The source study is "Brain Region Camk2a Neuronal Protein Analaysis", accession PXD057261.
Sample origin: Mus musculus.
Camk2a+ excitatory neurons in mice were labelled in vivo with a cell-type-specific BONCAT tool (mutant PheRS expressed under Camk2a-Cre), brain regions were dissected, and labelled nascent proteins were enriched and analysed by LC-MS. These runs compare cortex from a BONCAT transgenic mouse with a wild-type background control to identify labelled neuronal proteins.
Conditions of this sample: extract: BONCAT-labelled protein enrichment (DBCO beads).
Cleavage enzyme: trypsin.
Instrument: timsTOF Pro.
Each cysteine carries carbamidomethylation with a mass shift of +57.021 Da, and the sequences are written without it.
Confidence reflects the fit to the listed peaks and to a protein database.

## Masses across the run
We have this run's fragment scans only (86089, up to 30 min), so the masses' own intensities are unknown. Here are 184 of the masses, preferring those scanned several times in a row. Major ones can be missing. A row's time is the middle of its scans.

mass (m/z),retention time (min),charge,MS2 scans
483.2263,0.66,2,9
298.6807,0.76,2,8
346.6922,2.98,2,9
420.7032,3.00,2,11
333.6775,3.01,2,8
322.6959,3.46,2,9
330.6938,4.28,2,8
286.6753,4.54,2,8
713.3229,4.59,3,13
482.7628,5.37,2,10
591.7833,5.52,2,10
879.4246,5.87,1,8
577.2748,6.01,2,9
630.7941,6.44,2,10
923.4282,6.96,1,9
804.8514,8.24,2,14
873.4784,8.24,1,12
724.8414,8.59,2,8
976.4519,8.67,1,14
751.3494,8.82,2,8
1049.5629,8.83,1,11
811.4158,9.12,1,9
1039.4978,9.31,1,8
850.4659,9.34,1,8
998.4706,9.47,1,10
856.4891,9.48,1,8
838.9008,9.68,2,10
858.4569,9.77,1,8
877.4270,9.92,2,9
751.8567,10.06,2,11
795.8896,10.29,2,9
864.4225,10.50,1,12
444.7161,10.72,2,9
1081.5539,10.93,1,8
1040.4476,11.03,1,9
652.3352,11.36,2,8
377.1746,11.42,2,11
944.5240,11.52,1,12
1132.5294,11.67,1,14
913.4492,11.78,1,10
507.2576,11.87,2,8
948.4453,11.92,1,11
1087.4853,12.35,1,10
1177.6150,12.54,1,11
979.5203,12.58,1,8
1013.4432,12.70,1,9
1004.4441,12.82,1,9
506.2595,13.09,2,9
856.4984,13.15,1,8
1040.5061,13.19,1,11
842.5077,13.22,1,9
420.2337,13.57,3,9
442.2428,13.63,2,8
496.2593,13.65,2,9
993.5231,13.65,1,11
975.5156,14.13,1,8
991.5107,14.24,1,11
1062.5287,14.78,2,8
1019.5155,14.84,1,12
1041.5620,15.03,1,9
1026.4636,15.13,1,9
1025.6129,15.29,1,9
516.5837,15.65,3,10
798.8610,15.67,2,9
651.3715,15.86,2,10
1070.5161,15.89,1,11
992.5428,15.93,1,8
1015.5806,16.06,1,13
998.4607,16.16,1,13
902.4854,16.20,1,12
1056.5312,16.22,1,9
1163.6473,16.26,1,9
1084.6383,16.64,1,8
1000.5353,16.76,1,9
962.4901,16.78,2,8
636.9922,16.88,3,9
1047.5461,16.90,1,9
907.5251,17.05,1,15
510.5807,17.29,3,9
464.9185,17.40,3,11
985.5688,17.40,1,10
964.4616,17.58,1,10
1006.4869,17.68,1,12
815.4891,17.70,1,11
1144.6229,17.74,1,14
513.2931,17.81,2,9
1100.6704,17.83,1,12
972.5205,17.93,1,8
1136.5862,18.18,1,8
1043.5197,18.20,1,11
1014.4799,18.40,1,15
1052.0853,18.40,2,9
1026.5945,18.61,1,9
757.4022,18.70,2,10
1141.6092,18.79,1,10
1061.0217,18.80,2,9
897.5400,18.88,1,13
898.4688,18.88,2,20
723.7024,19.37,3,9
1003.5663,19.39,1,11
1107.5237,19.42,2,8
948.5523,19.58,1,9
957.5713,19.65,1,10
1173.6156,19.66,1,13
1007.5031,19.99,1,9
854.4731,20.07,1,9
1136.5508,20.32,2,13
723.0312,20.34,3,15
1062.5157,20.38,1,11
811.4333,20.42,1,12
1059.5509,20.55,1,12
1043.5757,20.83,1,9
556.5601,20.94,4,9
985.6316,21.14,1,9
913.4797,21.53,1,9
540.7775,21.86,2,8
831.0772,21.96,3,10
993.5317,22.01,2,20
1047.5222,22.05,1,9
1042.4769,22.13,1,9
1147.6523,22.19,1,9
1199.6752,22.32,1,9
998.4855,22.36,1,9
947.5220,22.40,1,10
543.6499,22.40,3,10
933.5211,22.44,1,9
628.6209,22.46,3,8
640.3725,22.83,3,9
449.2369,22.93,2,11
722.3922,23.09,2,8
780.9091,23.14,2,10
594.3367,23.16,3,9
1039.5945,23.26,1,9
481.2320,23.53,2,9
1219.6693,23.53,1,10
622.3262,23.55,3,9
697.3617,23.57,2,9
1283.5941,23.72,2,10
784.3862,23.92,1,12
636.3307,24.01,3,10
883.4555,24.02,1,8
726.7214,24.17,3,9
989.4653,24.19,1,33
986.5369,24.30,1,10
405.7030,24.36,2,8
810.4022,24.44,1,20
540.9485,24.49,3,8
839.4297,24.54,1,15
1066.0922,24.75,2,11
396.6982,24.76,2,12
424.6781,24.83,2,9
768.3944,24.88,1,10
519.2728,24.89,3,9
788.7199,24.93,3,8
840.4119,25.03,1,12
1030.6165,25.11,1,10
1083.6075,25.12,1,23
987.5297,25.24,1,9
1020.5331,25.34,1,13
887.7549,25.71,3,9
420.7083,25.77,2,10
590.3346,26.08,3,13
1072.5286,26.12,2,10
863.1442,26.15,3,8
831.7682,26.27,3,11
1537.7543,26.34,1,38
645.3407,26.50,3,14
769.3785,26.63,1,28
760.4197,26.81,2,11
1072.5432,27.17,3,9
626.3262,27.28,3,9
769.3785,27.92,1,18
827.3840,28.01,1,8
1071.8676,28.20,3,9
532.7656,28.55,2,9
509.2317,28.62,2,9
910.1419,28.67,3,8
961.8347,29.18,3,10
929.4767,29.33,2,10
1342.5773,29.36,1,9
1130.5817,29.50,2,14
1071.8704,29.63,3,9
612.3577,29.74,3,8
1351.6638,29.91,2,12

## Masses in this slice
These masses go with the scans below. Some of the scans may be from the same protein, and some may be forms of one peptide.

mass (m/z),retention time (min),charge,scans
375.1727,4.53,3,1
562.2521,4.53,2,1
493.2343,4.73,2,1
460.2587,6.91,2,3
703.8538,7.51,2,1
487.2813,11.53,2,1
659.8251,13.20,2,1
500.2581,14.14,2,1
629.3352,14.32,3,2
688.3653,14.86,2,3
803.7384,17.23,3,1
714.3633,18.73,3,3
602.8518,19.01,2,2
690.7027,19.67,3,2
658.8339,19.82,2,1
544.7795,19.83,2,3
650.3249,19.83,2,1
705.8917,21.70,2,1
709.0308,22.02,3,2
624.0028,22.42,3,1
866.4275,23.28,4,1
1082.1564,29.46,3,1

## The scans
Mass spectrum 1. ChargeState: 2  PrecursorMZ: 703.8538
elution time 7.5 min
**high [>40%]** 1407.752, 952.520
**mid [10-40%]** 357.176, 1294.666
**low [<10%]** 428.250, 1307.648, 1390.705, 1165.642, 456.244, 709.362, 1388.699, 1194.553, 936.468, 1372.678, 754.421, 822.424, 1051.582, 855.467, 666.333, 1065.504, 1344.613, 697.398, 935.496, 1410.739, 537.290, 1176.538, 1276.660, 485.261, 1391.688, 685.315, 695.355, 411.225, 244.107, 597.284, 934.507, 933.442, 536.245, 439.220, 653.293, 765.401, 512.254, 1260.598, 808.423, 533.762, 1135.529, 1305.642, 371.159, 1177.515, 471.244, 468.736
Assignment: VLEENGVEHQPR 0.90
Peak annotations:
  537.29 y4
  666.33 y5 +E
  765.40 y6 +V
  822.42 y7 +G
  936.47 y8 +N
  468.74 y8^2
  1065.50 y9 +E
  1194.55 y10 +E
  1307.65 y11 +L
  471.24 b4
  1135.53 b10
  1176.54 y10-H2O
  1177.52 y10-NH3
Another precursor seems to contribute: IENVPTGPNNKPK [z=2] - b3 357.18, b4 456.24, y6 697.40, y7 754.42, b8 808.42, y8 855.47, y9 952.52, y11 1165.64

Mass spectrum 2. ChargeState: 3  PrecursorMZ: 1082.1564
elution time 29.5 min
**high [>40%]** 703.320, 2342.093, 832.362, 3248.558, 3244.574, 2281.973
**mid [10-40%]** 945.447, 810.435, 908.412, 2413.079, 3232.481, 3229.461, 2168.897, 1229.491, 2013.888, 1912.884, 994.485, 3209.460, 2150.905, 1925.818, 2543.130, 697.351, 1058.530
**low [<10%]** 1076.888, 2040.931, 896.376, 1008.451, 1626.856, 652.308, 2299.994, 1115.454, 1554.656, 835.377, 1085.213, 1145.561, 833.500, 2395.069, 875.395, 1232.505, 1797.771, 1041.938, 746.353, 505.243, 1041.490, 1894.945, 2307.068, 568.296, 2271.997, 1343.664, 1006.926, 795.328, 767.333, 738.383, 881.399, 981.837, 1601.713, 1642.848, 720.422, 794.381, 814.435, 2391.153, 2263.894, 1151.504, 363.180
Assignment: TQQFFDEM(ox)ADPDLLEESSSLLEPNEMGR 0.90
Peak annotations:
  363.18 y3 +MGR
  703.32 y6 +PNE
  832.36 y7 +E
  945.45 y8 +L
  1058.53 y9 +L
  1145.56 y10 +S
  505.24 b4
  652.31 b5 +F
  767.33 b6 +D
  896.38 b7 +E
  1229.49 b10 +M(ox)AD
  1554.66 b13 +PDL
  1925.82 b16 +LEE
  2299.99 b20
  2413.08 b21 +L
  1041.49 y9-NH3
  2168.90 b19-H2O
  2281.97 b20-H2O
  2395.07 b21-H2O
  2272.00 a20
  568.30 internal PDLLE

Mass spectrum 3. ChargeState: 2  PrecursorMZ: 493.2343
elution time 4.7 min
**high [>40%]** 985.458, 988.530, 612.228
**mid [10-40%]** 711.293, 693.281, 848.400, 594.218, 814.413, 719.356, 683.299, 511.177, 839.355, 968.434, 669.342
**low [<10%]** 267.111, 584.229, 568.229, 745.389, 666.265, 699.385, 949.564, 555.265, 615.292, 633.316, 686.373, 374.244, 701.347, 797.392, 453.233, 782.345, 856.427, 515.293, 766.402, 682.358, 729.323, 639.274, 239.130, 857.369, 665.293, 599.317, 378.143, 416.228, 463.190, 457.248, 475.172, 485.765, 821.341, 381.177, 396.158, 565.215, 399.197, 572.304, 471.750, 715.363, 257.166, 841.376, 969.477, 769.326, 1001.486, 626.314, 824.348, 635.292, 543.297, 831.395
Assignment: HEEDTVQK 0.99
Peak annotations:
  374.24 y3 +VQK
  719.36 y6 +EDT
  848.40 y7 +E
  267.11 b2 +HE
  396.16 b3 +E
  511.18 b4 +D
  612.23 b5 +T
  711.29 b6 +V
  839.36 b7 +Q
  572.30 y5-H2O
  701.35 y6-H2O
  378.14 b3-H2O
  594.22 b5-H2O
  693.28 b6-H2O
  821.34 b7-H2O
  584.23 a5
  683.30 a6
  985.46 prec
  475.17 internal EEDT

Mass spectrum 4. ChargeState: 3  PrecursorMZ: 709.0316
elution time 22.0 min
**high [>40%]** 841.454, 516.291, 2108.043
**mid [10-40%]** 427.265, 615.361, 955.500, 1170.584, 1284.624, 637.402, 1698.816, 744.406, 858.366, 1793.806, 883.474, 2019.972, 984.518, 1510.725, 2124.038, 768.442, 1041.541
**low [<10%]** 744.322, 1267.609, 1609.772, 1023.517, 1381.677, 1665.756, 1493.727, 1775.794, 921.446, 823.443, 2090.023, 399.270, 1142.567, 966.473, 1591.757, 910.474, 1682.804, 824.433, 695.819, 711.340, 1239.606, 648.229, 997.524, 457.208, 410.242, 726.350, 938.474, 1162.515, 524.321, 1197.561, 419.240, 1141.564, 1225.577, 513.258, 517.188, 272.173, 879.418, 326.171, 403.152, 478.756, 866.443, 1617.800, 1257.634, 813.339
Assignment: KANIPIMDTGENPEVPFPR 0.99
Peak annotations:
  272.17 y2 +PR
  419.24 y3 +F
  516.29 y4 +P
  615.36 y5 +V
  744.41 y6 +E
  841.45 y7 +P
  955.50 y8 +N
  1141.56 y10 +GE
  1698.82 y15
  427.27 b4
  524.32 b5 +P
  637.40 b6 +I
  768.44 b7 +M
  883.47 b8 +D
  984.52 b9 +T
  1041.54 b10 +G
  1170.58 b11 +E
  1284.62 b12 +N
  1381.68 b13 +P
  1510.73 b14 +E
  1609.77 b15 +V
  823.44 y7-H2O
  824.43 y7-NH3
  938.47 y8-NH3
  1225.58 y11-NH3
  410.24 b4-NH3
  866.44 b8-NH3
  1267.61 b12-NH3
  399.27 a4
  326.17 internal PEV
  457.21 internal PIMD

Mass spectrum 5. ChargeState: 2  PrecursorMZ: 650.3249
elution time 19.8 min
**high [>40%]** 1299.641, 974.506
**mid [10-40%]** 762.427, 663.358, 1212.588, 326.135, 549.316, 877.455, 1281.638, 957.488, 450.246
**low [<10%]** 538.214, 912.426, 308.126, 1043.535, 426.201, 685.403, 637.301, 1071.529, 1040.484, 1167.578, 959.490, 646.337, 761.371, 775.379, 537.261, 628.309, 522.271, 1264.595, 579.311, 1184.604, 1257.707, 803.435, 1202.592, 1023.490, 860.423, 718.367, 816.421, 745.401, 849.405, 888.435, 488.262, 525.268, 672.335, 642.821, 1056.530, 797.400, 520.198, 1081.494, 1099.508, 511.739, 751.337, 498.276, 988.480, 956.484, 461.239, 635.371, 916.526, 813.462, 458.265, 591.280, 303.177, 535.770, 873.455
Assignment: DLN(-nh3)PDVNVFQR 0.75
Peak annotations:
  303.18 y2 +QR
  450.25 y3 +F
  549.32 y4 +V
  663.36 y5 +N
  762.43 y6 +V
  877.46 y7 +D
  974.51 y8 +P
  1071.53 y9 +N(-nh3)
  1184.60 y10 +L
  326.14 b3 +DLN(-nh3)
  538.21 b5 +PD
  646.34 y5-NH3
  745.40 y6-NH3
  860.42 y7-NH3
  957.49 y8-NH3
  1167.58 y10-NH3
  308.13 b3-H2O
  520.20 b5-H2O
  1299.64 prec
  426.20 internal PDVN
  525.27 internal PDVNV
  672.34 internal PDVNVF

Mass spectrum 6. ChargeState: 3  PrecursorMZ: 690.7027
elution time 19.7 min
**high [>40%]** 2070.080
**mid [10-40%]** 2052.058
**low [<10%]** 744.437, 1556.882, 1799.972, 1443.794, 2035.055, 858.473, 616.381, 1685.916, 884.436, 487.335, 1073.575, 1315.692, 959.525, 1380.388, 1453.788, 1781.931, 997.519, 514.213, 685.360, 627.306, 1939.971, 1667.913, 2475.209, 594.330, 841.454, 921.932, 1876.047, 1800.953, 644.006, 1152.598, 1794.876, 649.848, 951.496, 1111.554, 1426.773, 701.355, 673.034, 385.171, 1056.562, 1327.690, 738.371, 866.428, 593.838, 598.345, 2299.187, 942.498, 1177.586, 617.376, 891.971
Assignment: (fo)-IENELKEINTNQEALKR 0.90
Peak annotations:
  487.34 y4
  616.38 y5 +E
  744.44 y6 +Q
  858.47 y7 +N
  959.53 y8 +T
  1073.58 y9 +N
  593.84 y10^2 +I
  1315.69 y11 +E
  1443.79 y12 +K
  1556.88 y13 +L
  1685.92 y14 +E
  1799.97 y15 +N
  385.17 b3 +(fo)-IEN
  514.21 b4 +E
  627.31 b5 +L
  884.44 b7 +KE
  997.52 b8 +I
  1111.55 b9 +N
  841.45 y7-NH3
  942.50 y8-NH3
  1056.56 y9-NH3
  649.85 y11-NH3^2
  1426.77 y12-NH3
  1667.91 y14-H2O
  1781.93 y15-H2O
  891.97 y15-NH3^2
  738.37 b6-NH3
  866.43 b7-H2O
  2070.08 prec

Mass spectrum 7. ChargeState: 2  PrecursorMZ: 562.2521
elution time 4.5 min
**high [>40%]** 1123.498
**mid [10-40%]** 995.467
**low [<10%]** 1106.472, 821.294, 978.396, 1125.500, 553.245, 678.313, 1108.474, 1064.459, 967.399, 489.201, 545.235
Assignment: RCEEMDRK 0.90
Peak annotations:
  678.31 y5
  967.40 y7 +CE
  821.29 b6
  489.20 b7^2 +R
  553.25 prec-H2O^2
  1123.50 prec

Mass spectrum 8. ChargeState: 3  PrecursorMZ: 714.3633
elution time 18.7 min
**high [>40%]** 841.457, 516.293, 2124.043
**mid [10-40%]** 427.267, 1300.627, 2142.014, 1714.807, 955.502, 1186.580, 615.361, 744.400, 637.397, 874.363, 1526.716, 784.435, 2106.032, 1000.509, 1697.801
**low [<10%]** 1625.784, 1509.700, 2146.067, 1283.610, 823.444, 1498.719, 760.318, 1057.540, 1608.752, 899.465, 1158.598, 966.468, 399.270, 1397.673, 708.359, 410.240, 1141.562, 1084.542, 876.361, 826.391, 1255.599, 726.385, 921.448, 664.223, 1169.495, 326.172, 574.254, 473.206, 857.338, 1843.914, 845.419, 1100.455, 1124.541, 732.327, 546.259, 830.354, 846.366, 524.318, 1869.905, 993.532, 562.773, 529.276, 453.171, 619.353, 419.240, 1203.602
Compared with scan 4, this peptide measures about 16.00 Da heavier. Shared peaks include scan 4's b6, y3, y4, y5, y6, y7, y8 and y10. Shifted by that mass: scan 4's b7 to 784.44, b8 to 899.47, b9 to 1000.51, b10 to 1057.54, b11 to 1186.58.
Assignment: KANIPIM(ox)DTGENPEVPFPR 0.99
Peak annotations:
  419.24 y3 +FPR
  516.29 y4 +P
  615.36 y5 +V
  744.40 y6 +E
  841.46 y7 +P
  955.50 y8 +N
  1084.54 y9 +E
  1141.56 y10 +G
  1714.81 y15
  427.27 b4
  524.32 b5 +P
  637.40 b6 +I
  784.44 b7 +M(ox)
  899.47 b8 +D
  1000.51 b9 +T
  1057.54 b10 +G
  529.28 b10^2
  1186.58 b11 +E
  1300.63 b12 +N
  1397.67 b13 +P
  1526.72 b14 +E
  1625.78 b15 +V
  1869.91 b17 +PF
  726.39 y6-H2O
  823.44 y7-H2O
  1124.54 y10-NH3
  562.77 y10-NH3^2
  1697.80 y15-NH3
  410.24 b4-NH3
  993.53 b10-CH4SO
  1509.70 b14-NH3
  1608.75 b15-NH3
  399.27 a4
  1498.72 a14
  708.36 prec-H2O^3
  326.17 internal PEV
  473.21 internal PIM(ox)D
  574.25 internal PIM(ox)DT

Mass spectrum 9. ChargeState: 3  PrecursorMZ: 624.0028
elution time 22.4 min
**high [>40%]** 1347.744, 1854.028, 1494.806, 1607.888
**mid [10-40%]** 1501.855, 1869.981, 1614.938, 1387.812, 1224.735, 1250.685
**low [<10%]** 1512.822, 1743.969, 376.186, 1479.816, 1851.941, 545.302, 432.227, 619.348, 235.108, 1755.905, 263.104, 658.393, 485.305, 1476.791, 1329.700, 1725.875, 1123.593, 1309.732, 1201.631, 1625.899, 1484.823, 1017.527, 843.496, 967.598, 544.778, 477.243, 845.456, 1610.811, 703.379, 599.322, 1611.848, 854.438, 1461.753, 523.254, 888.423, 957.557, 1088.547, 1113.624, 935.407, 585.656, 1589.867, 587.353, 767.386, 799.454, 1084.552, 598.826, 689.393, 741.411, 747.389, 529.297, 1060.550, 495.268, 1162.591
Assignment: DFLFPHLREETPGALK 0.90
Peak annotations:
  485.31 y5
  1113.62 y10
  1250.69 y11 +H
  1347.74 y12 +P
  1494.81 y13 +F
  1607.89 y14 +L
  585.66 y15^3 +F
  263.10 b2 +DF
  376.19 b3 +L
  523.25 b4 +F
  1476.79 y13-H2O
  1589.87 y14-H2O
  235.11 a2
  1869.98 prec
  495.27 internal LFPH

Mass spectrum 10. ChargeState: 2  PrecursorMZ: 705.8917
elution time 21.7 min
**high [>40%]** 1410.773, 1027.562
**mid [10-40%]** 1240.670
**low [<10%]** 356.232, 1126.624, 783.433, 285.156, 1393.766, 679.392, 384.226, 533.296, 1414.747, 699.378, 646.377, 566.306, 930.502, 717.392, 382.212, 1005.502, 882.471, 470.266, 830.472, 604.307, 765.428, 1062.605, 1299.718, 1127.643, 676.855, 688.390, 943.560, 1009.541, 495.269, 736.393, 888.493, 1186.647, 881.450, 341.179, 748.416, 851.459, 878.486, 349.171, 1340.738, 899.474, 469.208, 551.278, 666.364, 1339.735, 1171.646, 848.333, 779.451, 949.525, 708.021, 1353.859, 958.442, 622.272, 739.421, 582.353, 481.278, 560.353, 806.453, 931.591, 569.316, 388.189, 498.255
Assignment: AVNVPFHLALSDK 0.99
Peak annotations:
  349.17 y3 +SDK
  533.30 y5 +AL
  646.38 y6 +L
  783.43 y7 +H
  930.50 y8 +F
  1027.56 y9 +P
  1126.62 y10 +V
  1240.67 y11 +N
  1339.74 y12 +V
  285.16 b3 +AVN
  384.23 b4 +V
  481.28 b5 +P
  878.49 b8 +FHL
  949.53 b9 +A
  1062.61 b10 +L
  765.43 y7-H2O
  1009.54 y9-H2O
  356.23 a4
  1410.77 prec
  495.27 internal PFHL
  566.31 internal PFHLA
  679.39 internal PFHLAL
  1340.74 y12 13C

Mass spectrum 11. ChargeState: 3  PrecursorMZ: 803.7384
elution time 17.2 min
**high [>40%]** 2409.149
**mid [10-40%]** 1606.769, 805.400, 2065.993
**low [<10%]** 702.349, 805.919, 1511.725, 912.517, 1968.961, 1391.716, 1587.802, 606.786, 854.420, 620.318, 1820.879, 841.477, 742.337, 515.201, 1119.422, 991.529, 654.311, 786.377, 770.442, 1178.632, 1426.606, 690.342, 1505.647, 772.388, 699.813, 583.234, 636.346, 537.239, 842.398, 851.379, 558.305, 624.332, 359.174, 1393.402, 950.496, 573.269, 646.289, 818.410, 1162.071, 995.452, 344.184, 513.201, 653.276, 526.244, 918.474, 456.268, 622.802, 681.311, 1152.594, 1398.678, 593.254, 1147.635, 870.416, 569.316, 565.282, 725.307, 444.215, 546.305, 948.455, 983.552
Assignment: AGSKPFNPVLGETYECIRQDK 0.90
Peak annotations:
  546.31 y4
  948.46 y7 +ECI
  606.79 y9^2 +TY
  699.81 y11^2 +GE
  1511.73 y12 +L
  854.42 y14^2 +PV
  1968.96 y16 +FN
  2065.99 y17 +P
  702.35 b7

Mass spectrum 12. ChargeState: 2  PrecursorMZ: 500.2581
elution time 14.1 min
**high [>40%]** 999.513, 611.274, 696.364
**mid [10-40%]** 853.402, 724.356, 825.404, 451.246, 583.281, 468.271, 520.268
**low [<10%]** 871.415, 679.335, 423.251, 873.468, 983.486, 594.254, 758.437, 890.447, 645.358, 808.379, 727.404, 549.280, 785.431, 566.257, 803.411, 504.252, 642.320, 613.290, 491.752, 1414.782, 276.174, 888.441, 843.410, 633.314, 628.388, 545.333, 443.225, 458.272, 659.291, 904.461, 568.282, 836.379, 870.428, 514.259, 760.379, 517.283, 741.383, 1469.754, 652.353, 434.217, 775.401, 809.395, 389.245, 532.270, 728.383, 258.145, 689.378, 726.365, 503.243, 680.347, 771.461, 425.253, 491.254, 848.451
Assignment: RFFCLEK 0.90
Peak annotations:
  389.25 y3 +LEK
  549.28 y4 +C
  843.41 y6 +FF
  451.25 b3 +RFF
  611.27 b4 +C
  724.36 b5 +L
  853.40 b6 +E
  258.15 y2-H2O
  825.40 y6-H2O
  434.22 b3-NH3
  594.25 b4-NH3
  836.38 b6-NH3
  423.25 a3
  583.28 a4
  696.36 a5
  491.25 prec-H2O^2
  491.75 prec-NH3^2
  999.51 prec

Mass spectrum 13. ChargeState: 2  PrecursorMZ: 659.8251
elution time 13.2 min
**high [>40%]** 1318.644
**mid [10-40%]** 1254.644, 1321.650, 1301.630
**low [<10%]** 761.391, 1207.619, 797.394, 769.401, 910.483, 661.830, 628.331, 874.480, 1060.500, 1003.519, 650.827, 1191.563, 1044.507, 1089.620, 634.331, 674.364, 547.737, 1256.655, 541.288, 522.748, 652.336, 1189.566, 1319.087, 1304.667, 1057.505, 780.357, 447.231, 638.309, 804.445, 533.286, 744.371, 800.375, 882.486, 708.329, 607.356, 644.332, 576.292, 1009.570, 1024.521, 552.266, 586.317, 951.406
Assignment: RFSAATYLM(ox)DK 0.90
Peak annotations:
  533.29 b5
  634.33 b6 +T
  797.39 b7 +Y
  910.48 b8 +L
  1057.51 b9 +M(ox)
  780.36 b7-NH3
  447.23 b8-NH3^2
  769.40 a7
  882.49 a8
  650.83 prec-H2O^2
  1318.64 prec

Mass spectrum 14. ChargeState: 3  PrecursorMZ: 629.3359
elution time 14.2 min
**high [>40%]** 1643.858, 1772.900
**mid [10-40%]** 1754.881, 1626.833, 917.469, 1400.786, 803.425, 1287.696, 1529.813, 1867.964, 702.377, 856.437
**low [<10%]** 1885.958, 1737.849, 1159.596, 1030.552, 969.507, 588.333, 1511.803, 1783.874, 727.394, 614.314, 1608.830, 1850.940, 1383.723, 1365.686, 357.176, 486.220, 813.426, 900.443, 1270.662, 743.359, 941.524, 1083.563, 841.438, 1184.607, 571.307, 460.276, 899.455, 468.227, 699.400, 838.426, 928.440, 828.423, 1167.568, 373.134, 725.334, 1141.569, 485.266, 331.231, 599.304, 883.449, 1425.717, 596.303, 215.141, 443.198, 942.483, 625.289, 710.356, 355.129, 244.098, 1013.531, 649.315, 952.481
Assignment: IENELKEINTNQEALK 0.99
Peak annotations:
  331.23 y3 +ALK
  460.28 y4 +E
  588.33 y5 +Q
  702.38 y6 +N
  803.43 y7 +T
  917.47 y8 +N
  1030.55 y9 +I
  1159.60 y10 +E
  1287.70 y11 +K
  1400.79 y12 +L
  1529.81 y13 +E
  1643.86 y14 +N
  1772.90 y15 +E
  357.18 b3 +IEN
  486.22 b4 +E
  599.30 b5 +L
  727.39 b6 +K
  856.44 b7 +E
  485.27 b8^2 +I
  1083.56 b9 +N
  1184.61 b10 +T
  571.31 y5-NH3
  899.46 y8-H2O
  900.44 y8-NH3
  1013.53 y9-NH3
  1141.57 y10-H2O
  1270.66 y11-NH3
  1511.80 y13-H2O
  1626.83 y14-NH3
  813.43 y14-H2O^2
  1754.88 y15-H2O
  838.43 b7-H2O
  215.14 a2
  699.40 a6
  373.13 internal ENE

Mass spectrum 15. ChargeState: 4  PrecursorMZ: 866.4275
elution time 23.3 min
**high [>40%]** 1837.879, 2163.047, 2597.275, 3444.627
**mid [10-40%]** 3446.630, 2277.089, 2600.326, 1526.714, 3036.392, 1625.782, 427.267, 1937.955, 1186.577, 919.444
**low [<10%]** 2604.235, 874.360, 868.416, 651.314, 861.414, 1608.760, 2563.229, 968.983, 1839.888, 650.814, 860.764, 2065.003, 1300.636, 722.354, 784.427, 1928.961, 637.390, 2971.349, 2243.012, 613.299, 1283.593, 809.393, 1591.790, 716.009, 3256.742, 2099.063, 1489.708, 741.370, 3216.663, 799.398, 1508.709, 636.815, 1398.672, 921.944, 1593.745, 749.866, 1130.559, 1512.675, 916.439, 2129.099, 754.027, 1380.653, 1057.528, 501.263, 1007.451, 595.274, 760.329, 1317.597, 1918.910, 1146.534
Relative to scan 8, this peptide measures about 1321.61 Da heavier. Shared peaks include that scan's b4, b10, b11, b14 and b15. Moved by the same mass: that scan's y4 to 1837.88 (y15 here), y7 to 2163.05 (y18 here), y8 to 2277.09 (y19 here), y15 to 3036.39 (y26 here).
Assignment: KANIPIM(ox)DTGENPEVPFPRDM(ox)IDLEANFEK 0.90
Peak annotations:
  613.30 y10^2
  1593.75 y13 +PRD
  1837.88 y15 +PF
  919.44 y15^2
  968.98 y16^2 +V
  2163.05 y18 +PE
  2277.09 y19 +N
  3036.39 y26
  427.27 b4
  1057.53 b10
  1186.58 b11 +E
  650.81 b12^2 +N
  1526.71 b14 +PE
  1625.78 b15 +V
  1283.59 b12-NH3
  1380.65 b13-NH3
  1508.71 b14-H2O
  1608.76 b15-NH3
  651.31 b12^2 13C

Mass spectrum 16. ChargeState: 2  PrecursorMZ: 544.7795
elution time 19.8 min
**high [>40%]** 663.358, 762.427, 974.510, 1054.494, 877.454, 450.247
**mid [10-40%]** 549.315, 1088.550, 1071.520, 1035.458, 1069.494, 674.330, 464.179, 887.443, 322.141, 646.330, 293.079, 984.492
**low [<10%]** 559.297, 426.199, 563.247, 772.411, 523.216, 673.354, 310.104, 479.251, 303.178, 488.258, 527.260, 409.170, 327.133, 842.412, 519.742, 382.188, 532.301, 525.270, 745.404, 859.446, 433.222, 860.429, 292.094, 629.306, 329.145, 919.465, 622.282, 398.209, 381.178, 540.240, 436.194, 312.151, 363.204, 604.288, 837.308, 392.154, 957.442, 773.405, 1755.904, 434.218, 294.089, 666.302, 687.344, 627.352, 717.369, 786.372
Assignment: NPDVNVFQR 0.99
Peak annotations:
  303.18 y2 +QR
  450.25 y3 +F
  549.32 y4 +V
  663.36 y5 +N
  762.43 y6 +V
  877.45 y7 +D
  974.51 y8 +P
  327.13 b3 +NPD
  426.20 b4 +V
  540.24 b5 +N
  786.37 b7 +VF
  433.22 y3-NH3
  646.33 y5-NH3
  745.40 y6-NH3
  859.45 y7-H2O
  860.43 y7-NH3
  310.10 b3-NH3
  409.17 b4-NH3
  523.22 b5-NH3
  622.28 b6-NH3
  1088.55 prec
  329.15 internal DVN
  525.27 internal PDVNV

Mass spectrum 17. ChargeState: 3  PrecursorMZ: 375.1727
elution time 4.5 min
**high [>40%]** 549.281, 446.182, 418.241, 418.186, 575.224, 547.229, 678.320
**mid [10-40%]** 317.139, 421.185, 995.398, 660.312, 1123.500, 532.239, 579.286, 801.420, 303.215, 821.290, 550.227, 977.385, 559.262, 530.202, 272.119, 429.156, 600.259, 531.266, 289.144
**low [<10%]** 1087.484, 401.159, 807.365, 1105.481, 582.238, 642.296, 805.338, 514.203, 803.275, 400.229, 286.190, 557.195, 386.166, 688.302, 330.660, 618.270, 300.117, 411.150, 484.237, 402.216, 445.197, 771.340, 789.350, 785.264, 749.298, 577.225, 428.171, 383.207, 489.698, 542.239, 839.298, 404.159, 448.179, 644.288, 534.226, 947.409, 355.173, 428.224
Assignment: RCEEMDRK 0.99
Peak annotations:
  303.22 y2 +RK
  418.24 y3 +D
  549.28 y4 +M
  678.32 y5 +E
  807.37 y6 +E
  317.14 b2 +RC
  446.18 b3 +E
  575.22 b4 +E
  821.29 b6 +MD
  411.15 b6^2
  977.39 b7 +R
  286.19 y2-NH3
  400.23 y3-H2O
  531.27 y4-H2O
  660.31 y5-H2O
  330.66 y5-H2O^2
  789.35 y6-H2O
  428.17 b3-H2O
  429.16 b3-NH3
  803.28 b6-H2O
  289.14 a2
  418.19 a3
  547.23 a4
  1123.50 prec

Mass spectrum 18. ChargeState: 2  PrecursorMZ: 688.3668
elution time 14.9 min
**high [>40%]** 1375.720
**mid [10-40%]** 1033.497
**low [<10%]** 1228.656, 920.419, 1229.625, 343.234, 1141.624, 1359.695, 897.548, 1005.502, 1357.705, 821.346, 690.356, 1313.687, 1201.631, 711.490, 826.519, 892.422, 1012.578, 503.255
Assignment: FSEDADRVLPVK 0.99
Peak annotations:
  343.23 y3 +PVK
  711.49 y6 +RVL
  826.52 y7 +D
  897.55 y8 +A
  1012.58 y9 +D
  1141.62 y10 +E
  1228.66 y11 +S
  821.35 b7
  920.42 b8 +V
  1033.50 b9 +L
  1229.63 b11 +PV
  892.42 a8
  1005.50 a9
  1201.63 a11
  1375.72 prec

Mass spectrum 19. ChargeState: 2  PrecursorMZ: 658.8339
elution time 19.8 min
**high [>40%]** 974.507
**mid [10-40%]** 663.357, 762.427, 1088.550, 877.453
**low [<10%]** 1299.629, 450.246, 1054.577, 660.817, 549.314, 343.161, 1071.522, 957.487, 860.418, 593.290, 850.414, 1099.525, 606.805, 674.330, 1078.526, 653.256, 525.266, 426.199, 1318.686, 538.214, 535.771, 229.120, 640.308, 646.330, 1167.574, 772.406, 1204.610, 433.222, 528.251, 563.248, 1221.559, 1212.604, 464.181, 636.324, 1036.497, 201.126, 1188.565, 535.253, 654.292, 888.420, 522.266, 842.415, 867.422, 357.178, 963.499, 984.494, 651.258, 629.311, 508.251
Against scan 16, this peptide measures about 228.11 Da heavier. Recurring here: that scan's y3, y4, y5, y6, y7 and y8.
Assignment: DLNPDVNVFQR 0.99
Peak annotations:
  450.25 y3 +FQR
  549.31 y4 +V
  663.36 y5 +N
  762.43 y6 +V
  877.45 y7 +D
  974.51 y8 +P
  1088.55 y9 +N
  229.12 b2 +DL
  343.16 b3 +N
  867.42 b8
  433.22 y3-NH3
  646.33 y5-NH3
  957.49 y8-NH3
  1071.52 y9-NH3
  535.77 y9-H2O^2
  538.21 b5-NH3
  201.13 a2
  426.20 internal NPDV
  525.27 internal PDVNV

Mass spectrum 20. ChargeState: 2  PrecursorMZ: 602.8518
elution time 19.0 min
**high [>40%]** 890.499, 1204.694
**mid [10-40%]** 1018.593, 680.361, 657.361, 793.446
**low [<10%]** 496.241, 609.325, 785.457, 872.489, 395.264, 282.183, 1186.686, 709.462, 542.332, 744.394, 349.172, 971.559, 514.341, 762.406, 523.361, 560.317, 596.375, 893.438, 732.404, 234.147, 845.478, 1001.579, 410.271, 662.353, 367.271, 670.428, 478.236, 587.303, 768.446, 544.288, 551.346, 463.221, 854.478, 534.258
Assignment: SVKPLALFDSK 0.99
Peak annotations:
  234.15 y2 +SK
  349.17 y3 +D
  496.24 y4 +F
  609.33 y5 +L
  680.36 y6 +A
  793.45 y7 +L
  890.50 y8 +P
  1018.59 y9 +K
  596.38 b6
  709.46 b7 +L
  971.56 b9 +FD
  662.35 y6-H2O
  872.49 y8-H2O
  1204.69 prec
  282.18 internal PLA
  395.26 internal PLAL
  463.22 internal LFDS
  542.33 internal PLALF
  657.36 internal PLALFD

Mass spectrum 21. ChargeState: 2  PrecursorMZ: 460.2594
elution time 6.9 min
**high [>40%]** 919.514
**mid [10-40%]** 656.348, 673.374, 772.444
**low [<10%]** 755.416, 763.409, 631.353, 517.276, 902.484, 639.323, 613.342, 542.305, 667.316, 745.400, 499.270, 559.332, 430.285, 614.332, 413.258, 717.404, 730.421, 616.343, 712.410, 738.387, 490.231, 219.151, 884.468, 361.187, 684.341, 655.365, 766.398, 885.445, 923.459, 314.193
Assignment: FVNEVRR 0.99
Peak annotations:
  430.29 y3 +VRR
  559.33 y4 +E
  673.37 y5 +N
  772.44 y6 +V
  361.19 b3 +FVN
  490.23 b4 +E
  745.40 b6 +VR
  314.19 y2-NH3
  413.26 y3-NH3
  542.31 y4-NH3
  655.37 y5-H2O
  656.35 y5-NH3
  755.42 y6-NH3
  219.15 a2
  717.40 a6
  919.51 prec

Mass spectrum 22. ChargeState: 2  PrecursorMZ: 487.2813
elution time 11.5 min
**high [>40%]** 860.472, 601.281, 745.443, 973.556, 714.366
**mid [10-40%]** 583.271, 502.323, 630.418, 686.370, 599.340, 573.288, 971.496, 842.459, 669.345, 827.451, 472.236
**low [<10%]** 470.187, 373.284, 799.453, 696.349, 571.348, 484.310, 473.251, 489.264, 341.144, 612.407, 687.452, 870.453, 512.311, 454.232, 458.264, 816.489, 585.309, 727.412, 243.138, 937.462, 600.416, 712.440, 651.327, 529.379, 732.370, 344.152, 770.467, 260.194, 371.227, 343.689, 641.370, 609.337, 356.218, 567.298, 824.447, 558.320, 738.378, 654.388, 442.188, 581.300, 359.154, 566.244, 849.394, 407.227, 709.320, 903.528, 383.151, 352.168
Assignment: LDDKELLK 0.98
Peak annotations:
  260.19 y2 +LK
  373.28 y3 +L
  502.32 y4 +E
  630.42 y5 +K
  745.44 y6 +D
  860.47 y7 +D
  472.24 b4
  601.28 b5 +E
  714.37 b6 +L
  827.45 b7 +L
  484.31 y4-H2O
  612.41 y5-H2O
  842.46 y7-H2O
  454.23 b4-H2O
  583.27 b5-H2O
  696.35 b6-H2O
  573.29 a5
  686.37 a6
  799.45 a7
  973.56 prec
  356.22 internal ELL
  359.15 internal DDK
  371.23 internal KEL

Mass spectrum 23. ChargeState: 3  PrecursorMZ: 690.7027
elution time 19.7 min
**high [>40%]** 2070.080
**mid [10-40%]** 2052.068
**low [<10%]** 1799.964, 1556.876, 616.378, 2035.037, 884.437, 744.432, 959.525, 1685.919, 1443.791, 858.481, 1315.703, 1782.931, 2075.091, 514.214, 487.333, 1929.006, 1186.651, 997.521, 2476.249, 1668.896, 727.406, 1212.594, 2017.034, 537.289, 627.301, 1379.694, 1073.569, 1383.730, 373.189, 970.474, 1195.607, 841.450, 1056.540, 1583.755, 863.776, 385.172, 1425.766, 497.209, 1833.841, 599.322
The same precursor as scan 6 and at about the same time. Shared peaks include that scan's y7, y8, y9, y11, y12, y13, y14 and y15.
Assignment: (fo)-IENELKEINTNQEALKR 0.90
Peak annotations:
  487.33 y4
  616.38 y5 +E
  744.43 y6 +Q
  858.48 y7 +N
  959.53 y8 +T
  1073.57 y9 +N
  537.29 y9^2
  1186.65 y10 +I
  1315.70 y11 +E
  1443.79 y12 +K
  1556.88 y13 +L
  1685.92 y14 +E
  1799.96 y15 +N
  1929.01 y16 +E
  385.17 b3 +(fo)-IEN
  514.21 b4 +E
  627.30 b5 +L
  884.44 b7 +KE
  997.52 b8 +I
  1583.76 b13
  727.41 y6-NH3
  841.45 y7-NH3
  1056.54 y9-NH3
  1668.90 y14-NH3
  1782.93 y15-NH3
  2070.08 prec

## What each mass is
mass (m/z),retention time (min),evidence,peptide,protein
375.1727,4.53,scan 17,RCEEMDRK,Atp6v0a1
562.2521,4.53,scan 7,RCEEMDRK,Atp6v0a1
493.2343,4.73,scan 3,HEEDTVQK,Rab3gap2
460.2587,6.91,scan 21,FVNEVRR,Atp6v0a1 (or a close relative)
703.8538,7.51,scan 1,VLEENGVEHQPR,Osbpl3
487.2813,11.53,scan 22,LDDKELLK,Rab3gap2
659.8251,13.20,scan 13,RFSAATYLM(ox)DK,Rab3gap2
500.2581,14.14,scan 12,RFFCLEK,Osbpl3
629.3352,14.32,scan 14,IENELKEINTNQEALK,Atp6v0a1
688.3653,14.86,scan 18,FSEDADRVLPVK,Rab3gap2
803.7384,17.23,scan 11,AGSKPFNPVLGETYECIRQDK,Osbpl3
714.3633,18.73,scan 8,KANIPIM(ox)DTGENPEVPFPR,Atp6v0a1
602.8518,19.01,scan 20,SVKPLALFDSK,Rab3gap2
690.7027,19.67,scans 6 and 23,(fo)-IENELKEINTNQEALKR,Atp6v0a1
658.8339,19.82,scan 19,DLNPDVNVFQR,Atp6v0a1
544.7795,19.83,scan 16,NPDVNVFQR,Atp6v0a1
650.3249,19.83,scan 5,DLN(-nh3)PDVNVFQR (uncertain),"Atp6v0a1, if the peptide is right"
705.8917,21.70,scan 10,AVNVPFHLALSDK,Rab3gap2
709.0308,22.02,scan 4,KANIPIMDTGENPEVPFPR,Atp6v0a1
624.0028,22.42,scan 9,DFLFPHLREETPGALK,Rab3gap2
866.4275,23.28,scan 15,KANIPIM(ox)DTGENPEVPFPRDM(ox)IDLEANFEK,Atp6v0a1
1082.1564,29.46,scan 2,TQQFFDEM(ox)ADPDLLEESSSLLEPNEMGR,a variant or close relative of Atp6v0a1

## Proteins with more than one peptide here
- Scans 1, 11 and 12: 3 peptides of Oxysterol-binding protein-related protein 3 (Osbpl3, Q9DBS9). These scans cover residues 71-77, 568-588 and 810-821 of its 855 residues.
- Scans 2, 4, 6, 7, 8, 14, 15, 16, 17, 19, 21 and 23: 9 peptides of V-type proton ATPase 116 kDa subunit a 1 (Atp6v0a1, Q9Z1G4) or of its close relatives. Scan 5 may belong here too.
- Scans 3, 9, 10, 13, 18, 20 and 22: 7 peptides of Rab3 GTPase-activating protein non-catalytic subunit (Rab3gap2, Q8BMG7). These scans cover residues 19-34, 354-361, 532-544, 672-679, 698-709, 1043-1053 and 1153-1163 of its 1366 residues.